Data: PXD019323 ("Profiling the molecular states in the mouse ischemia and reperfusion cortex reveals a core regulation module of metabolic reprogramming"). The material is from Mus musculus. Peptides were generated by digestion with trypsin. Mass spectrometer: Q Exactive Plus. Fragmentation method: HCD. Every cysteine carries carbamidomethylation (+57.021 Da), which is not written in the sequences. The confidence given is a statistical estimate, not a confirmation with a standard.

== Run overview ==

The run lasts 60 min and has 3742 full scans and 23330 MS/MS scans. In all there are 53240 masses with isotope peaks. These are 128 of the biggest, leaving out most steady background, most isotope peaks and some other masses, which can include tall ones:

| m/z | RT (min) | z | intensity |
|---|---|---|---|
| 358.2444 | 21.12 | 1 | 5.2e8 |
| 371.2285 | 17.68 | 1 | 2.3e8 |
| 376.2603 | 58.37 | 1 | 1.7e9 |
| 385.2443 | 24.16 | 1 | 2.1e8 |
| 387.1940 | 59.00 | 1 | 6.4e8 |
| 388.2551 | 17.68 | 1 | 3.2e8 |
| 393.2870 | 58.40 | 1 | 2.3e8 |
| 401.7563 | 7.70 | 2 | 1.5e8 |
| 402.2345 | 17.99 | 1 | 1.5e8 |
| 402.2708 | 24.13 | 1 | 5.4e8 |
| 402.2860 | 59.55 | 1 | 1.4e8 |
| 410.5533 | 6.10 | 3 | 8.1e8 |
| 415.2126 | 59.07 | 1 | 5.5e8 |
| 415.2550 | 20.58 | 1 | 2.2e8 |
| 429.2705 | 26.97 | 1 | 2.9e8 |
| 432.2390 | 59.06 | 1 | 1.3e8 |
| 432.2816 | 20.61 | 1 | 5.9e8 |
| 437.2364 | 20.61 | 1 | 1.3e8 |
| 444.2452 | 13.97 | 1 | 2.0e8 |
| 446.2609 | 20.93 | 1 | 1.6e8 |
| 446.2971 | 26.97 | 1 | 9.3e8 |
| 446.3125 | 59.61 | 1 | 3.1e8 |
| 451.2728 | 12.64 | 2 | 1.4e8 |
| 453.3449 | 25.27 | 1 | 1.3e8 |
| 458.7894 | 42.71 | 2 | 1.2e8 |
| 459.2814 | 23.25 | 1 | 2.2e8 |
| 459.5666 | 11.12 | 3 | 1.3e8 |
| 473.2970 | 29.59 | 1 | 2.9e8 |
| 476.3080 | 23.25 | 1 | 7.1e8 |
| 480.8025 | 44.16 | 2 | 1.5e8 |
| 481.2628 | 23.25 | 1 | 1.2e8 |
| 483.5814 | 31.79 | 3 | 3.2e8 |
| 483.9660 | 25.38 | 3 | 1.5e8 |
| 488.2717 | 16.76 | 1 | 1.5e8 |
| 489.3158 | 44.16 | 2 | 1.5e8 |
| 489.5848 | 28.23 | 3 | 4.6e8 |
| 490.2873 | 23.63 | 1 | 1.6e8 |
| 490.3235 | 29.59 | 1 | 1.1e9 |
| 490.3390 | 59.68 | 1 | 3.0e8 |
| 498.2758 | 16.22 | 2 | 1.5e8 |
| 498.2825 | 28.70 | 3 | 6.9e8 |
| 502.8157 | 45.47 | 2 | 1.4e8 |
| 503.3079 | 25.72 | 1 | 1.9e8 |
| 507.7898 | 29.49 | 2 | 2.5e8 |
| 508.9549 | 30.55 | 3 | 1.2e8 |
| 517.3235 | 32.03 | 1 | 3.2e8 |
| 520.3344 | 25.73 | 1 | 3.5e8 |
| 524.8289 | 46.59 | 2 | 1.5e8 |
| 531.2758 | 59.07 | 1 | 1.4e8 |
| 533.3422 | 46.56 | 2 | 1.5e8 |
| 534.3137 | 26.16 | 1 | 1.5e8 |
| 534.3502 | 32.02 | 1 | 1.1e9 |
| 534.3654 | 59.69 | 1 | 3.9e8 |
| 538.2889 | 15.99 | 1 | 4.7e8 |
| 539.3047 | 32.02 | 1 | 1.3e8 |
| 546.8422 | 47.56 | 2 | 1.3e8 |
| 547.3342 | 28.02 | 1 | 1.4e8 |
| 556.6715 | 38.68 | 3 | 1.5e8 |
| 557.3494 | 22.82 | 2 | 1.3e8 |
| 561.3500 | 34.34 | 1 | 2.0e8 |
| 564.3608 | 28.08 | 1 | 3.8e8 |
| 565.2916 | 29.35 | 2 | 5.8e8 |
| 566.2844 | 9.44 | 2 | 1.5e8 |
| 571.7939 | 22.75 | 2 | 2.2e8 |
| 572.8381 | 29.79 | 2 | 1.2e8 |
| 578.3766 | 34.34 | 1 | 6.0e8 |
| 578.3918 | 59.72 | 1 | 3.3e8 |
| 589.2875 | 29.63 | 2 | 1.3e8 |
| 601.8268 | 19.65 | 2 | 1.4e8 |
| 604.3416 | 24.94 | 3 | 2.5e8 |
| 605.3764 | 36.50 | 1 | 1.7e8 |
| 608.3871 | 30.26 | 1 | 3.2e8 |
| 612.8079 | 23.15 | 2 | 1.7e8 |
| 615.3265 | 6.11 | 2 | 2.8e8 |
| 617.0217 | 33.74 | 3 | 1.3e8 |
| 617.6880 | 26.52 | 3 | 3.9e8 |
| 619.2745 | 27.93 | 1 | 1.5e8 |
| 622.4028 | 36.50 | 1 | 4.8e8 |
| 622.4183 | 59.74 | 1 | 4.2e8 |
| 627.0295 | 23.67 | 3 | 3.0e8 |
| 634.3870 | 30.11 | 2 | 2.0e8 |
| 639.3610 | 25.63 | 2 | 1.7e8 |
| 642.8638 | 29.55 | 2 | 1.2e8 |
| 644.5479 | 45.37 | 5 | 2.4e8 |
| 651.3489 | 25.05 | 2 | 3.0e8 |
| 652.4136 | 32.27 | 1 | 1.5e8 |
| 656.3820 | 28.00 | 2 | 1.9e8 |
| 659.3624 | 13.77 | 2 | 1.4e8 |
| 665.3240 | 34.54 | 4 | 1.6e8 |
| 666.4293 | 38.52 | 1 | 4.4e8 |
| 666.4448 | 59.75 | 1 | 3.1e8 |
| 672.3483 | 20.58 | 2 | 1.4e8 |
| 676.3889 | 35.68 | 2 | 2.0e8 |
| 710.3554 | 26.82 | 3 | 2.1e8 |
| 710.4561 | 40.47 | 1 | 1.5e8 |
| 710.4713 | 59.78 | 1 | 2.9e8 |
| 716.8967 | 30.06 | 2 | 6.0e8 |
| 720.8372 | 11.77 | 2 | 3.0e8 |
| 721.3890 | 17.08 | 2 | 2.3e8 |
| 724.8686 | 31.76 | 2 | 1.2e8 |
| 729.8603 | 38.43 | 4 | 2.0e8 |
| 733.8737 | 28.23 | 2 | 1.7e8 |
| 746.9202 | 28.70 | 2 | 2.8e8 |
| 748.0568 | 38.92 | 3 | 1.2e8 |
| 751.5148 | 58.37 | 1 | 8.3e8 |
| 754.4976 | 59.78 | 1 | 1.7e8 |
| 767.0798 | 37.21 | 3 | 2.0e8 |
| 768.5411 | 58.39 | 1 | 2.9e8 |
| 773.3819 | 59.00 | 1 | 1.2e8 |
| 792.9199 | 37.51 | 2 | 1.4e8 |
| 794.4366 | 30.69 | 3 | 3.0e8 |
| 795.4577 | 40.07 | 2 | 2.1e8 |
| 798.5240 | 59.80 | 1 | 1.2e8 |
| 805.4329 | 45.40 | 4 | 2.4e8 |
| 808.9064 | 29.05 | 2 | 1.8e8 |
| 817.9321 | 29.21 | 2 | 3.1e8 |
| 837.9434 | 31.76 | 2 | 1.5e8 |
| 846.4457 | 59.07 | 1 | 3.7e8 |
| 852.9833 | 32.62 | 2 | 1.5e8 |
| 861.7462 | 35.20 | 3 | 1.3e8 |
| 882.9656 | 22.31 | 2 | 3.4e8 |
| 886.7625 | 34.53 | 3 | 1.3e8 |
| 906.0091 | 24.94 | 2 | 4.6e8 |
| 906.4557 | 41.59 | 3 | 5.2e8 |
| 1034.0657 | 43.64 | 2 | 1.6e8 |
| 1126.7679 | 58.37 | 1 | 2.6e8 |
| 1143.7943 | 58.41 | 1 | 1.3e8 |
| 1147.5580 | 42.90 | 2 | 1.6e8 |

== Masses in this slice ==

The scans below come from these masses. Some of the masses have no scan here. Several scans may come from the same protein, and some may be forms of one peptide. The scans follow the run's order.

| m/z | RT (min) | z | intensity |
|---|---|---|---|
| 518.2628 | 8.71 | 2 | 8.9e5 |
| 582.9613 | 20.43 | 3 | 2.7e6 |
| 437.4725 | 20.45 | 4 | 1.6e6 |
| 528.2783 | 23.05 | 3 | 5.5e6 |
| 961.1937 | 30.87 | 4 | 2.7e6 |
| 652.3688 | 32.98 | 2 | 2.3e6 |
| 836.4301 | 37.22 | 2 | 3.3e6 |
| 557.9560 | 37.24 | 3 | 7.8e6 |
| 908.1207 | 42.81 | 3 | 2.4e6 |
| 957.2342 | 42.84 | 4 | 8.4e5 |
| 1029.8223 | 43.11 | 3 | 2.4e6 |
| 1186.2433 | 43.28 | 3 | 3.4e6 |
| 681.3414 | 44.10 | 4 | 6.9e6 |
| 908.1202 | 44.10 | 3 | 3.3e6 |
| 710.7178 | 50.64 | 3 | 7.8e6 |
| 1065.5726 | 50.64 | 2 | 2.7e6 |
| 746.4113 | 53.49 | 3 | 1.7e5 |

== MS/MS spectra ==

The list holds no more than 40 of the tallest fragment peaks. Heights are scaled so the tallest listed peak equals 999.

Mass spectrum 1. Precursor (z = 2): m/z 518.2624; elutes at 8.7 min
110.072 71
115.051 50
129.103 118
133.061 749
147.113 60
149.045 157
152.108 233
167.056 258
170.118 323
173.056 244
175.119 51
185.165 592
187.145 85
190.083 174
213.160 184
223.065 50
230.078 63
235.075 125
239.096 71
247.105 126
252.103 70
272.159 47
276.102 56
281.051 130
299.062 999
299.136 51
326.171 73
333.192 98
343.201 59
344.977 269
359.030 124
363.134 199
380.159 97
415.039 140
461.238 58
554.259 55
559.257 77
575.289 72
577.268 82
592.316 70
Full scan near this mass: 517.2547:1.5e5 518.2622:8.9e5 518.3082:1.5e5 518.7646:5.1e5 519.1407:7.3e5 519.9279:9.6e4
Fragment matches:
133.061 → y1
190.083 → y2
247.105 → y3
461.238 → y4
213.160 → b2
575.289 → b5
115.051 → y1-H2O
173.056 → y2-NH3
230.078 → y3-NH3
185.165 → a2
363.134 → internal SM[+15.9949]Q
577.268 → internal SM[+15.9949]QK[+86.0368]
Peptide: VISM[+15.9949]QK[+86.0368]GGN
Est. probability: 0.90
Runners-up: none found
From: Creatine kinase B-type (Ckb, Q04447)

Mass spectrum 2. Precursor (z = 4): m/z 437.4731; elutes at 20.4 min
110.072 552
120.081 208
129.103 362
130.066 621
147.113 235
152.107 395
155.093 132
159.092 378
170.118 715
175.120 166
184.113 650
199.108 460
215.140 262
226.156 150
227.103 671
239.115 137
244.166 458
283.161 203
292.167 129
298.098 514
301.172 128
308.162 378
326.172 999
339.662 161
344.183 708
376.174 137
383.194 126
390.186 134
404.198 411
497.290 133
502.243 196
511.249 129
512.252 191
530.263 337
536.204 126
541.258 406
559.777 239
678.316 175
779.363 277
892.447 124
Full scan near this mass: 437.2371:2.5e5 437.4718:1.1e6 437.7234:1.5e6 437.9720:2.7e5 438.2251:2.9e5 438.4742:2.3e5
Fragment matches:
147.113 → y1
244.166 → y2
404.198 → y3
541.258 → y4
678.316 → y5
339.662 → y5^2
779.363 → y6
390.186 → y6^2
892.447 → y7
511.249 → y8^2
559.777 → y9^2
344.183 → b2
530.263 → b3
129.103 → y1-H2O
226.156 → y2-H2O
502.243 → y8-H2O^2
326.172 → b2-H2O
512.252 → b3-H2O
199.108 → internal PE-CO
215.140 → internal IT
227.103 → internal PE
239.115 → internal TH
298.098 → internal HC
376.174 → internal THH
536.204 → internal THHC
110.072 → imm. H
159.092 → imm. W
Peptide: EK[+86.0368]WVPEITHHCPK
Est. probability: 0.90
Runners-up: none found
From: Cell division control protein 42 homolog (Cdc42, P60766)

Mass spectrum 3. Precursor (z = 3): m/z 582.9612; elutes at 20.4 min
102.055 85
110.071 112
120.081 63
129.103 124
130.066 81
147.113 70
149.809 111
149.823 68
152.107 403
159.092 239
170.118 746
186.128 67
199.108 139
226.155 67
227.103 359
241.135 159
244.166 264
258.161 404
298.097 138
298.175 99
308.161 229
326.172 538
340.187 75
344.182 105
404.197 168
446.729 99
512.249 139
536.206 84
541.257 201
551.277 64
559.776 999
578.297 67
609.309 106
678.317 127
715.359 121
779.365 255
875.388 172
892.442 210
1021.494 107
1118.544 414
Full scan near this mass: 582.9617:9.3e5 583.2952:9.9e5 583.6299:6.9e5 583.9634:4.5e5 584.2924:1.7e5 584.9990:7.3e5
Same neutral mass as scan 2, in a different charge state and at about the same time. The peaks in common include scan 2's y1, y2, y3, y4, y5, y6, y7 and y9^2.
Fragment matches:
147.113 → y1
244.166 → y2
404.197 → y3
541.257 → y4
678.317 → y5
779.365 → y6
892.442 → y7
446.729 → y7^2
1021.494 → y8
1118.544 → y9
559.776 → y9^2
609.309 → y10^2
344.182 → b2
129.103 → y1-H2O
226.155 → y2-H2O
326.172 → b2-H2O
512.249 → b3-H2O
102.055 → a1
199.108 → internal PE-CO
227.103 → internal PE
298.097 → internal HC
340.187 → internal PEI
536.206 → internal THHC
578.297 → internal PEITH
715.359 → internal PEITHH
110.071 → imm. H
159.092 → imm. W
Peptide: EK[+86.0368]WVPEITHHCPK
Est. probability: 0.90
Runners-up: none found
From: Cell division control protein 42 homolog (Cdc42, P60766)

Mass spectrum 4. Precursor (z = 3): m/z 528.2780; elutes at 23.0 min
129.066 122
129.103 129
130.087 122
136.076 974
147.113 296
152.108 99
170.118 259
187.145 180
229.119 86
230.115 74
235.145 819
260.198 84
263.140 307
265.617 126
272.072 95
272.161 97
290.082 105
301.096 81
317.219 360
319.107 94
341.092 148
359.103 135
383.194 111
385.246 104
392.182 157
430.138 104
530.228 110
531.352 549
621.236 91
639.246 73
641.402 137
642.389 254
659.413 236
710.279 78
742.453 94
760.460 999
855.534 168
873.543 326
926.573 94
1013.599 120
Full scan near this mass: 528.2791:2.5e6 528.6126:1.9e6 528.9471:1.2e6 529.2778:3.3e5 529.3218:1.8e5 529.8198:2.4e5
Fragment matches:
147.113 → y1
260.198 → y2
317.219 → y3
531.352 → y4
659.413 → y5
760.460 → y6
873.543 → y7
263.140 → b2
392.182 → b3
639.246 → b5
710.279 → b6
129.103 → y1-H2O
130.087 → y1-NH3
642.389 → y5-NH3
742.453 → y6-H2O
855.534 → y7-H2O
926.573 → y8-H2O
1013.599 → y9-H2O
621.236 → b5-H2O
235.145 → a2
229.119 → internal VE
230.115 → internal TQ
272.072 → internal EC-H2O
272.161 → internal K[+86.0368]G
290.082 → internal EC
301.096 → internal CSA-H2O
319.107 → internal CSA
385.246 → internal K[+86.0368]GL
136.076 → imm. Y
Peptide: YVECSALTQK[+86.0368]GLK
Est. probability: 0.90
Runners-up: none found
From: Cell division control protein 42 homolog (Cdc42, P60766) (or a close relative)

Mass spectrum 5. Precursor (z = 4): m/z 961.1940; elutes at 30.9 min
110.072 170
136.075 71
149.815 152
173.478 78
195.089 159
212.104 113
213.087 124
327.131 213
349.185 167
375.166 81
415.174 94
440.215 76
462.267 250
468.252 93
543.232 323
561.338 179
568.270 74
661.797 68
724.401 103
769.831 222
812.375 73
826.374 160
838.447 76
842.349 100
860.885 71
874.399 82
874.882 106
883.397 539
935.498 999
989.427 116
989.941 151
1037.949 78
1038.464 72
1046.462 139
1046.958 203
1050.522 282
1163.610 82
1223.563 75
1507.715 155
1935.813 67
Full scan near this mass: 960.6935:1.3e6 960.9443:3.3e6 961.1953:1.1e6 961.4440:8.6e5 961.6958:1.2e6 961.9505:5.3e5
Fragment matches:
349.185 → y3
462.267 → y4
561.338 → y5
724.401 → y6
838.447 → y7
935.498 → y8
468.252 → y8^2
1050.522 → y9
1163.610 → y10
1507.715 → y14
195.089 → b2
415.174 → b4
543.232 → b5
842.349 → b8
661.797 → b11^2
769.831 → b13^2
826.374 → b14^2
883.397 → b15^2
989.427 → b17^2
1046.462 → b18^2
874.399 → b15-H2O^2
874.882 → b15-NH3^2
1037.949 → b18-NH3^2
212.104 → internal NP
213.087 → internal PD
327.131 → internal NPD
375.166 → internal PNY
440.215 → internal DLNP
110.072 → imm. H
136.075 → imm. Y
1046.958 → b18^2 isotope
Peptide: HGGYQPSDEHK[+86.0368]TDLNPDNLQGGDDLDPNYVLSSR selected as M+2
Est. probability: 0.85
Runners-up: none found
From: Creatine kinase B-type (Ckb, Q04447)

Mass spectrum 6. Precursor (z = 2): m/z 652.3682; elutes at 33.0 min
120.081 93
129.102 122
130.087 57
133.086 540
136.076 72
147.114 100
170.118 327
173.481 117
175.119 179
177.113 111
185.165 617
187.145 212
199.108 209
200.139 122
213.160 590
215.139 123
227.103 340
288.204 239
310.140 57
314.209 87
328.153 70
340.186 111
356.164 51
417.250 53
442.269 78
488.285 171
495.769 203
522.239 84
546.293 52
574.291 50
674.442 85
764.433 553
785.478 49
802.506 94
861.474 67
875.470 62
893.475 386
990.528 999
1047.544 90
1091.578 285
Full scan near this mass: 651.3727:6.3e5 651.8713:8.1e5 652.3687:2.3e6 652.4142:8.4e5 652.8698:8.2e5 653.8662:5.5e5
Fragment matches:
175.119 → y1
288.204 → y2
417.250 → y3
488.285 → y4
764.433 → y6
893.475 → y7
990.528 → y8
495.769 → y8^2
1091.578 → y9
546.293 → y9^2
213.160 → b2
314.209 → b3
875.470 → y7-H2O
185.165 → a2
187.145 → internal LT-CO
199.108 → internal TP
215.139 → internal LT
227.103 → internal PE
310.140 → internal TPE-H2O
328.153 → internal TPE
340.186 → internal PEL
574.291 → internal PELYA
136.076 → imm. Y
Peptide: VLTPELYAELR
Est. probability: 0.99
Runners-up: none found
From: Creatine kinase B-type (Ckb, Q04447)

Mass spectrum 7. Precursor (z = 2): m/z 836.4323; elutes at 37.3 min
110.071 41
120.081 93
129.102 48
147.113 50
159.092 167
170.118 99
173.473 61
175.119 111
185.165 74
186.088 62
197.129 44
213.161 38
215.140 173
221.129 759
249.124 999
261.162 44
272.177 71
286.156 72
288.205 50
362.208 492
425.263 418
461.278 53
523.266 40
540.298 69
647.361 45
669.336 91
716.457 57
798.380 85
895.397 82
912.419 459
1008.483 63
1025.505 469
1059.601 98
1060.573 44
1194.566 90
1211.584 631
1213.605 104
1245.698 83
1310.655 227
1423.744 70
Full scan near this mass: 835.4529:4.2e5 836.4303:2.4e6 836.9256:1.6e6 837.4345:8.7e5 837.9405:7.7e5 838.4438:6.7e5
Fragment matches:
175.119 → y1
288.205 → y2
425.263 → y3
540.298 → y4
669.336 → y5
798.380 → y6
912.419 → y7
1025.505 → y8
1211.584 → y9
1310.655 → y10
1423.744 → y11
249.124 → b2
362.208 → b3
461.278 → b4
647.361 → b5
523.266 → y4-NH3
895.397 → y7-NH3
1008.483 → y8-NH3
1194.566 → y9-NH3
221.129 → a2
185.165 → internal LV-CO
213.161 → internal LV
261.162 → internal FL
286.156 → internal VW
110.071 → imm. H
120.081 → imm. F
159.092 → imm. W
Peptide: TFLVWINEEDHLR
Est. probability: 0.99
Runners-up: none found
From: Creatine kinase B-type (Ckb, Q04447)

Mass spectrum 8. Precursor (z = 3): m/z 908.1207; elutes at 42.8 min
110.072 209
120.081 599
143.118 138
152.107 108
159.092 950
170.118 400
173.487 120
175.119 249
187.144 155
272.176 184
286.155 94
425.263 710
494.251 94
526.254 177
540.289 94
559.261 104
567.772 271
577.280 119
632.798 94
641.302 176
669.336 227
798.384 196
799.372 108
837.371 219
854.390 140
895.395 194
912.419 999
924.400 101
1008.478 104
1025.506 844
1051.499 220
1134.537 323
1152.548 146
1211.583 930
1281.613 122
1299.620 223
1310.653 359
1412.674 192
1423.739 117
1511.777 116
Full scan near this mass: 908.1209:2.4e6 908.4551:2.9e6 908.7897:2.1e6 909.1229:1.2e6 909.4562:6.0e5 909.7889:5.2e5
Compared with scan 7, this peptide measures about 1050.49 Da heavier. The peaks in common include that scan's y4, y5, y6, y7, y8, y9, y10 and y11. Shifted by that mass: scan 7's b2 to 1299.620 (b10 here), b4 to 1511.777 (b12 here).
Fragment matches:
175.119 → y1
425.263 → y3
540.289 → y4
669.336 → y5
798.384 → y6
912.419 → y7
1025.506 → y8
1211.583 → y9
1310.653 → y10
1423.739 → y11
494.251 → b4
837.371 → b7
1051.499 → b8
526.254 → b8^2
1152.548 → b9
1299.620 → b10
1511.777 → b12
895.395 → y7-NH3
1008.478 → y8-NH3
1134.537 → b9-H2O
567.772 → b9-H2O^2
1281.613 → b10-H2O
641.302 → b10-H2O^2
143.118 → a2
286.155 → internal VW
110.072 → imm. H
120.081 → imm. F
159.092 → imm. W
Peptide: GIWHNDNK[+86.0368]TFLVWINEEDHLR
Est. probability: 0.90
Runners-up: none found
From: Creatine kinase B-type (Ckb, Q04447)

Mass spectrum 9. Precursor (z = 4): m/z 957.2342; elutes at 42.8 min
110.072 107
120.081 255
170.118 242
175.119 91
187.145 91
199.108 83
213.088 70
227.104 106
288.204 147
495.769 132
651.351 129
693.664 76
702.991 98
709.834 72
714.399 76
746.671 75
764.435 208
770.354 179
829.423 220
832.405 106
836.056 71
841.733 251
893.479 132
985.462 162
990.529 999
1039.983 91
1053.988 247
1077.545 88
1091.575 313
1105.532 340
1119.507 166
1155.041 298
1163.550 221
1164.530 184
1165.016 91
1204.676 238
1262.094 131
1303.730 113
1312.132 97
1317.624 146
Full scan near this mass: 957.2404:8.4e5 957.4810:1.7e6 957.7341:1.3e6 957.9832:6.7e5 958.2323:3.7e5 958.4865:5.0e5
Relative to scan 6, the neutral mass is about 2522.19 Da heavier. Recurring here: scan 6's y1, y2, y6, y7, y8, y8^2 and y9.
Fragment matches:
175.119 → y1
288.204 → y2
651.351 → y5
764.435 → y6
893.479 → y7
990.529 → y8
495.769 → y8^2
1091.575 → y9
1204.676 → y10
1303.730 → y11
714.399 → b6
829.423 → b7
1105.532 → b9
1317.624 → b11
985.462 → b17^2
1053.988 → b18^2
702.991 → b18^3
1119.507 → b19^2
746.671 → b19^3
1155.041 → b20^2
770.354 → b20^3
1262.094 → b21^2
841.733 → b21^3
1077.545 → a9
199.108 → internal TP
213.088 → internal PD
227.104 → internal PE
110.072 → imm. H
120.081 → imm. F
Peptide: LRFPAEDEFPDLSSHNNHMAK[+86.0368]VLTPELYAELR
Est. probability: 0.90
Runners-up: none found
From: Creatine kinase B-type (Ckb, Q04447)

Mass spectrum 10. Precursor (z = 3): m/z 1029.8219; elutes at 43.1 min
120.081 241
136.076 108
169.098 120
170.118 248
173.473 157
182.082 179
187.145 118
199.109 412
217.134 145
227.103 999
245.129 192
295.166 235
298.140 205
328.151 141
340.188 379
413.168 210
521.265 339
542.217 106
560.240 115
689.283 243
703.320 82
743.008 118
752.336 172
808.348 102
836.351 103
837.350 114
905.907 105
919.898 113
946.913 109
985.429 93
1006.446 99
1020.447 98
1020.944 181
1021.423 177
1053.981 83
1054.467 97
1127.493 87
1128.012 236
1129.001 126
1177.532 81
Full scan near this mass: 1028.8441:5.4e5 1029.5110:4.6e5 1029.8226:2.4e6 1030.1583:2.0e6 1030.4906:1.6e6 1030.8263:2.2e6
Fragment matches:
182.082 → y1
295.166 → y2
521.265 → y4
245.129 → b2
560.240 → b5
689.283 → b6
836.351 → b7
1020.447 → b18^2
1127.493 → b19^2
542.217 → b5-H2O
217.134 → a2
298.140 → internal PAE
328.151 → internal TPE
340.188 → internal PEL
413.168 → internal PAED
120.081 → imm. F
136.076 → imm. Y
1020.944 → b18^2 isotope
Peptide: FPAEDEFPDLSSHNNHMAK[+86.0368]VLTPELY
Est. probability: 0.40
Runners-up: none found
From: Creatine kinase B-type (Ckb, Q04447), if the peptide is right

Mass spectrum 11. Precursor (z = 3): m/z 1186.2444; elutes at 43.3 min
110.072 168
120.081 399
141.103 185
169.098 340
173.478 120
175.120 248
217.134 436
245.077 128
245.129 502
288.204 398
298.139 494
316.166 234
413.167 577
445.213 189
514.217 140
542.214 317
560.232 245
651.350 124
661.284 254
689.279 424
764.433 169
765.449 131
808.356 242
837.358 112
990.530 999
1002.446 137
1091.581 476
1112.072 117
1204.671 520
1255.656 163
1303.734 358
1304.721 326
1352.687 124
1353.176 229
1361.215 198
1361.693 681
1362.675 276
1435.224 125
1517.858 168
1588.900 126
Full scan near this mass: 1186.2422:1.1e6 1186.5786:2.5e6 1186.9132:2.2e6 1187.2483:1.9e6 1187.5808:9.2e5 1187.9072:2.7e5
Compared with scan 9, this peptide measures about 269.20 Da lighter. The peaks in common include that scan's y1, y2, y5, y6, y8, y9, y10 and y11. Moved by the same mass: that scan's b6 to 445.213 (b4 here), b7 to 560.232 (b5 here).
Fragment matches:
175.120 → y1
288.204 → y2
651.350 → y5
764.433 → y6
990.530 → y8
1091.581 → y9
1204.671 → y10
1303.734 → y11
1517.858 → y12
1588.900 → y13
245.129 → b2
316.166 → b3
445.213 → b4
560.232 → b5
689.279 → b6
1352.687 → y23-NH3^2
217.134 → a2
661.284 → a6
141.103 → internal PA-CO
169.098 → internal PA
245.077 → internal ED
298.139 → internal PAE
413.167 → internal PAED
542.214 → internal PAEDE
110.072 → imm. H
120.081 → imm. F
Peptide: FPAEDEFPDLSSHNNHMAK[+86.0368]VLTPELYAELR
Est. probability: 0.90
Runners-up: none found
From: Creatine kinase B-type (Ckb, Q04447)

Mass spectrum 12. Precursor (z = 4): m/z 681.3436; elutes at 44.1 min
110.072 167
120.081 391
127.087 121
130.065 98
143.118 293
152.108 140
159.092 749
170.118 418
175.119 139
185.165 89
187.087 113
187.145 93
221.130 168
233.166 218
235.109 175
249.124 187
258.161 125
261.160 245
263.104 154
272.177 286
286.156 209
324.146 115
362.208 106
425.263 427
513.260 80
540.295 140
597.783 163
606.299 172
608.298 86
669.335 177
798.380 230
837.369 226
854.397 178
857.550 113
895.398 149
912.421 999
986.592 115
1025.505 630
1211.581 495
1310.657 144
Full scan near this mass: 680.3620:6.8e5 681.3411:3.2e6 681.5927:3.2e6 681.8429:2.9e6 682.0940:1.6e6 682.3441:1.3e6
Same neutral mass as scan 8, in a different charge state. Shared peaks include that scan's y3, y4, y5, y6, y7, y8, y9 and y10.
Fragment matches:
175.119 → y1
425.263 → y3
540.295 → y4
669.335 → y5
798.380 → y6
912.421 → y7
1025.505 → y8
513.260 → y8^2
1211.581 → y9
606.299 → y9^2
1310.657 → y10
608.298 → b5
837.369 → b7
895.398 → y7-NH3
597.783 → y9-NH3^2
143.118 → a2
221.130 → internal TF-CO
233.166 → internal FL-CO
249.124 → internal TF
258.161 → internal VW-CO
261.160 → internal FL
286.156 → internal VW
324.146 → internal WH
362.208 → internal TFL
110.072 → imm. H
120.081 → imm. F
159.092 → imm. W
Peptide: GIWHNDNK[+86.0368]TFLVWINEEDHLR
Est. probability: 0.90
Runners-up: none found
From: Creatine kinase B-type (Ckb, Q04447)

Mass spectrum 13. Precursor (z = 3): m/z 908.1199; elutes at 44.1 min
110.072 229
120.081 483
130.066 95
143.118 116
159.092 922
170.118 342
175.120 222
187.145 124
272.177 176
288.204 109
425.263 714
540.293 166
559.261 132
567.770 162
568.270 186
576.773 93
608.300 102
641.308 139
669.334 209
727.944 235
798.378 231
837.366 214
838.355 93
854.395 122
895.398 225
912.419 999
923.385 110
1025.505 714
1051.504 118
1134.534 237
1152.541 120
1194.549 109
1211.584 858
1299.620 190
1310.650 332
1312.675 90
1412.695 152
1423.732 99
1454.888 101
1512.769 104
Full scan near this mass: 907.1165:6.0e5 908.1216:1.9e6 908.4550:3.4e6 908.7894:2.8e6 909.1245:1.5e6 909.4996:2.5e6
Same precursor as scan 8. The peaks in common include scan 8's y4, y5, y6, y7, y8, y9, y10 and y11.
Fragment matches:
175.120 → y1
288.204 → y2
425.263 → y3
540.293 → y4
669.334 → y5
798.378 → y6
912.419 → y7
1025.505 → y8
1211.584 → y9
1310.650 → y10
1423.732 → y11
608.300 → b5
837.366 → b7
1051.504 → b8
1152.541 → b9
576.773 → b9^2
1299.620 → b10
1412.695 → b11
895.398 → y7-NH3
1194.549 → y9-NH3
1134.534 → b9-H2O
567.770 → b9-H2O^2
568.270 → b9-NH3^2
641.308 → b10-H2O^2
143.118 → a2
110.072 → imm. H
120.081 → imm. F
159.092 → imm. W
Peptide: GIWHNDNK[+86.0368]TFLVWINEEDHLR
Est. probability: 0.90
Runners-up: none found
From: Creatine kinase B-type (Ckb, Q04447)

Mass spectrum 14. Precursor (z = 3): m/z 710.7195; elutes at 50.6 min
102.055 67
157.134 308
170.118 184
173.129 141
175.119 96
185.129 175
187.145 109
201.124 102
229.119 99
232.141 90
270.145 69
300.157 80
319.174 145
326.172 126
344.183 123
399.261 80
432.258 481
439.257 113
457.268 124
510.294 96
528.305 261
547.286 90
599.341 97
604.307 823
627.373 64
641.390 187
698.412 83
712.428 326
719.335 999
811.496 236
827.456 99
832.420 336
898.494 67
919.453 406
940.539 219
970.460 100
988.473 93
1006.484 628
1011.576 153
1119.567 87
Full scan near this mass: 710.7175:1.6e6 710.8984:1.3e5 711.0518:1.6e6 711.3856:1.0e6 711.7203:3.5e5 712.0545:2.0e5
Fragment matches:
175.119 → y1
232.141 → y2
319.174 → y3
432.258 → y4
547.286 → y5
604.307 → y6
719.335 → y7
832.420 → y8
919.453 → y9
1006.484 → y10
1119.567 → y11
185.129 → b2
528.305 → b4
641.390 → b5
712.428 → b6
811.496 → b7
940.539 → b8
1011.576 → b9
988.473 → y10-H2O
510.294 → b4-H2O
157.134 → a2
173.129 → internal LS-CO
201.124 → internal LS
229.119 → internal VE
300.157 → internal AVE
326.172 → internal EK[+86.0368]-H2O
344.183 → internal EK[+86.0368]
399.261 → internal K[+86.0368]LA
439.257 → internal IEK[+86.0368]-H2O
457.268 → internal IEK[+86.0368]
102.055 → imm. E
Peptide: AIEK[+86.0368]LAVEALSSLDGDLSGR
Est. probability: 0.90
Runners-up: none found
From: Creatine kinase B-type (Ckb, Q04447)

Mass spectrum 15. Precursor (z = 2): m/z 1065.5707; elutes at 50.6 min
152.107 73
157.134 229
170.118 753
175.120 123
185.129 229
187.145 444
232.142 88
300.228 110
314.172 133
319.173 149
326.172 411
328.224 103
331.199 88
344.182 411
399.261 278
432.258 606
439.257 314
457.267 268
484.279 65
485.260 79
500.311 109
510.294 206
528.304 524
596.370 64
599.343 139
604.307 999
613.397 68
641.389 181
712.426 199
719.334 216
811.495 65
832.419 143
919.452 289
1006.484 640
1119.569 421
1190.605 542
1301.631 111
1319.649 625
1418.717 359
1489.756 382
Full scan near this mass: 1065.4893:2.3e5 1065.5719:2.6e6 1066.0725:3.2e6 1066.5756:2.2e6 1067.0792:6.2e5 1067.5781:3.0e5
The same neutral mass as scan 14, in a different charge state and at about the same time. Recurring here: scan 14's y3, y4, y6, y7, y8, y9, y10 and y11.
Fragment matches:
175.120 → y1
232.142 → y2
319.173 → y3
432.258 → y4
604.307 → y6
719.334 → y7
832.419 → y8
919.452 → y9
1006.484 → y10
1119.569 → y11
1190.605 → y12
1319.649 → y13
1418.717 → y14
1489.756 → y15
185.129 → b2
314.172 → b3
528.304 → b4
641.389 → b5
712.426 → b6
811.495 → b7
1301.631 → y13-H2O
510.294 → b4-H2O
157.134 → a2
500.311 → a4
613.397 → a5
300.228 → internal K[+86.0368]L-CO
326.172 → internal EK[+86.0368]-H2O
328.224 → internal K[+86.0368]L
344.182 → internal EK[+86.0368]
399.261 → internal K[+86.0368]LA
439.257 → internal IEK[+86.0368]-H2O
457.267 → internal IEK[+86.0368]
Peptide: AIEK[+86.0368]LAVEALSSLDGDLSGR
Est. probability: 0.90
Runners-up: none found
From: Creatine kinase B-type (Ckb, Q04447)

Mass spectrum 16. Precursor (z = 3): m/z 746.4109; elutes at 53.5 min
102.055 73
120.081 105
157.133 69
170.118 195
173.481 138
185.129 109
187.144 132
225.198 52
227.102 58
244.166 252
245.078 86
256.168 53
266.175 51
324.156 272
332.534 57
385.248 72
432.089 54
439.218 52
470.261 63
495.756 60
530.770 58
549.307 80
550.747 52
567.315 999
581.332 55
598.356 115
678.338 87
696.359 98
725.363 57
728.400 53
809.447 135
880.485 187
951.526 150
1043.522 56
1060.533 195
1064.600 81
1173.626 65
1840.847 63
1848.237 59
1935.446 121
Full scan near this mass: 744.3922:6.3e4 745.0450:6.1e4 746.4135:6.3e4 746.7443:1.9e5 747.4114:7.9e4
Fragment matches:
244.166 → y2
470.261 → y4
567.315 → y5
696.359 → y6
809.447 → y7
880.485 → y8
951.526 → y9
1064.600 → y10
385.248 → b3
598.356 → b5
1060.533 → b9
530.770 → b9^2
1173.626 → b10
549.307 → y5-H2O
678.338 → y6-H2O
581.332 → b5-NH3
728.400 → b6-NH3
1043.522 → b9-NH3
157.133 → internal AI-CO
185.129 → internal AI
227.102 → internal EP
245.078 → internal DE
256.168 → internal LAA
324.156 → internal EPP
102.055 → imm. E
120.081 → imm. F
Peptide: GLK[+86.0368]NVFDEAILAALEPPEPK
Est. probability: 0.90
Runners-up: none found
From: Cell division control protein 42 homolog (Cdc42, P60766)

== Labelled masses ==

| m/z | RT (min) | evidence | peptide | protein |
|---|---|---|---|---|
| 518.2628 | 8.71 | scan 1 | VISM[+15.9949]QK[+86.0368]GGN | Ckb |
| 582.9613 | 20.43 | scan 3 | EK[+86.0368]WVPEITHHCPK | Cdc42 |
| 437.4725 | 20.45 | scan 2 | EK[+86.0368]WVPEITHHCPK | Cdc42 |
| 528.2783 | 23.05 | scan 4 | YVECSALTQK[+86.0368]GLK | Cdc42 (or a close relative) |
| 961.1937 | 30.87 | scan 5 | HGGYQPSDEHK[+86.0368]TDLNPDNLQGGDDLDPNYVLSSR selected as M+2 | Ckb |
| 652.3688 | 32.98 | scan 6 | VLTPELYAELR | Ckb |
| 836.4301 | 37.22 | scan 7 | TFLVWINEEDHLR | Ckb |
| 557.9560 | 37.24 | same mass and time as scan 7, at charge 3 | TFLVWINEEDHLR | Ckb |
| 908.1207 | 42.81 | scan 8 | GIWHNDNK[+86.0368]TFLVWINEEDHLR | Ckb |
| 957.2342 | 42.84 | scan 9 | LRFPAEDEFPDLSSHNNHMAK[+86.0368]VLTPELYAELR | Ckb |
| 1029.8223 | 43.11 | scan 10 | FPAEDEFPDLSSHNNHMAK[+86.0368]VLTPELY (only a guess) | Ckb, if the peptide is right |
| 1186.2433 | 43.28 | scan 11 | FPAEDEFPDLSSHNNHMAK[+86.0368]VLTPELYAELR | Ckb |
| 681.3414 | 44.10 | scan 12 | GIWHNDNK[+86.0368]TFLVWINEEDHLR | Ckb |
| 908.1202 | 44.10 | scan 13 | GIWHNDNK[+86.0368]TFLVWINEEDHLR | Ckb |
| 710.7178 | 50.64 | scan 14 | AIEK[+86.0368]LAVEALSSLDGDLSGR | Ckb |
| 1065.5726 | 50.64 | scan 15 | AIEK[+86.0368]LAVEALSSLDGDLSGR | Ckb |
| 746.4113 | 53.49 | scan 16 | GLK[+86.0368]NVFDEAILAALEPPEPK | Cdc42 |

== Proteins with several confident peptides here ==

- Scans 1, 5, 6, 7, 8, 9, 11, 12, 13, 14 and 15: 8 peptides of Creatine kinase B-type (Ckb, Q04447). These scans cover residues 12-43, 97-130, 153-172 and 216-245 of its 381 residues. Scan 10 may belong here too.
- Scans 2, 3, 4 and 16: 3 peptides of Cell division control protein 42 homolog (Cdc42, P60766). These scans cover residues 95-107 and 154-183 of its 191 residues. 1 of the peptides could also come from a close relative.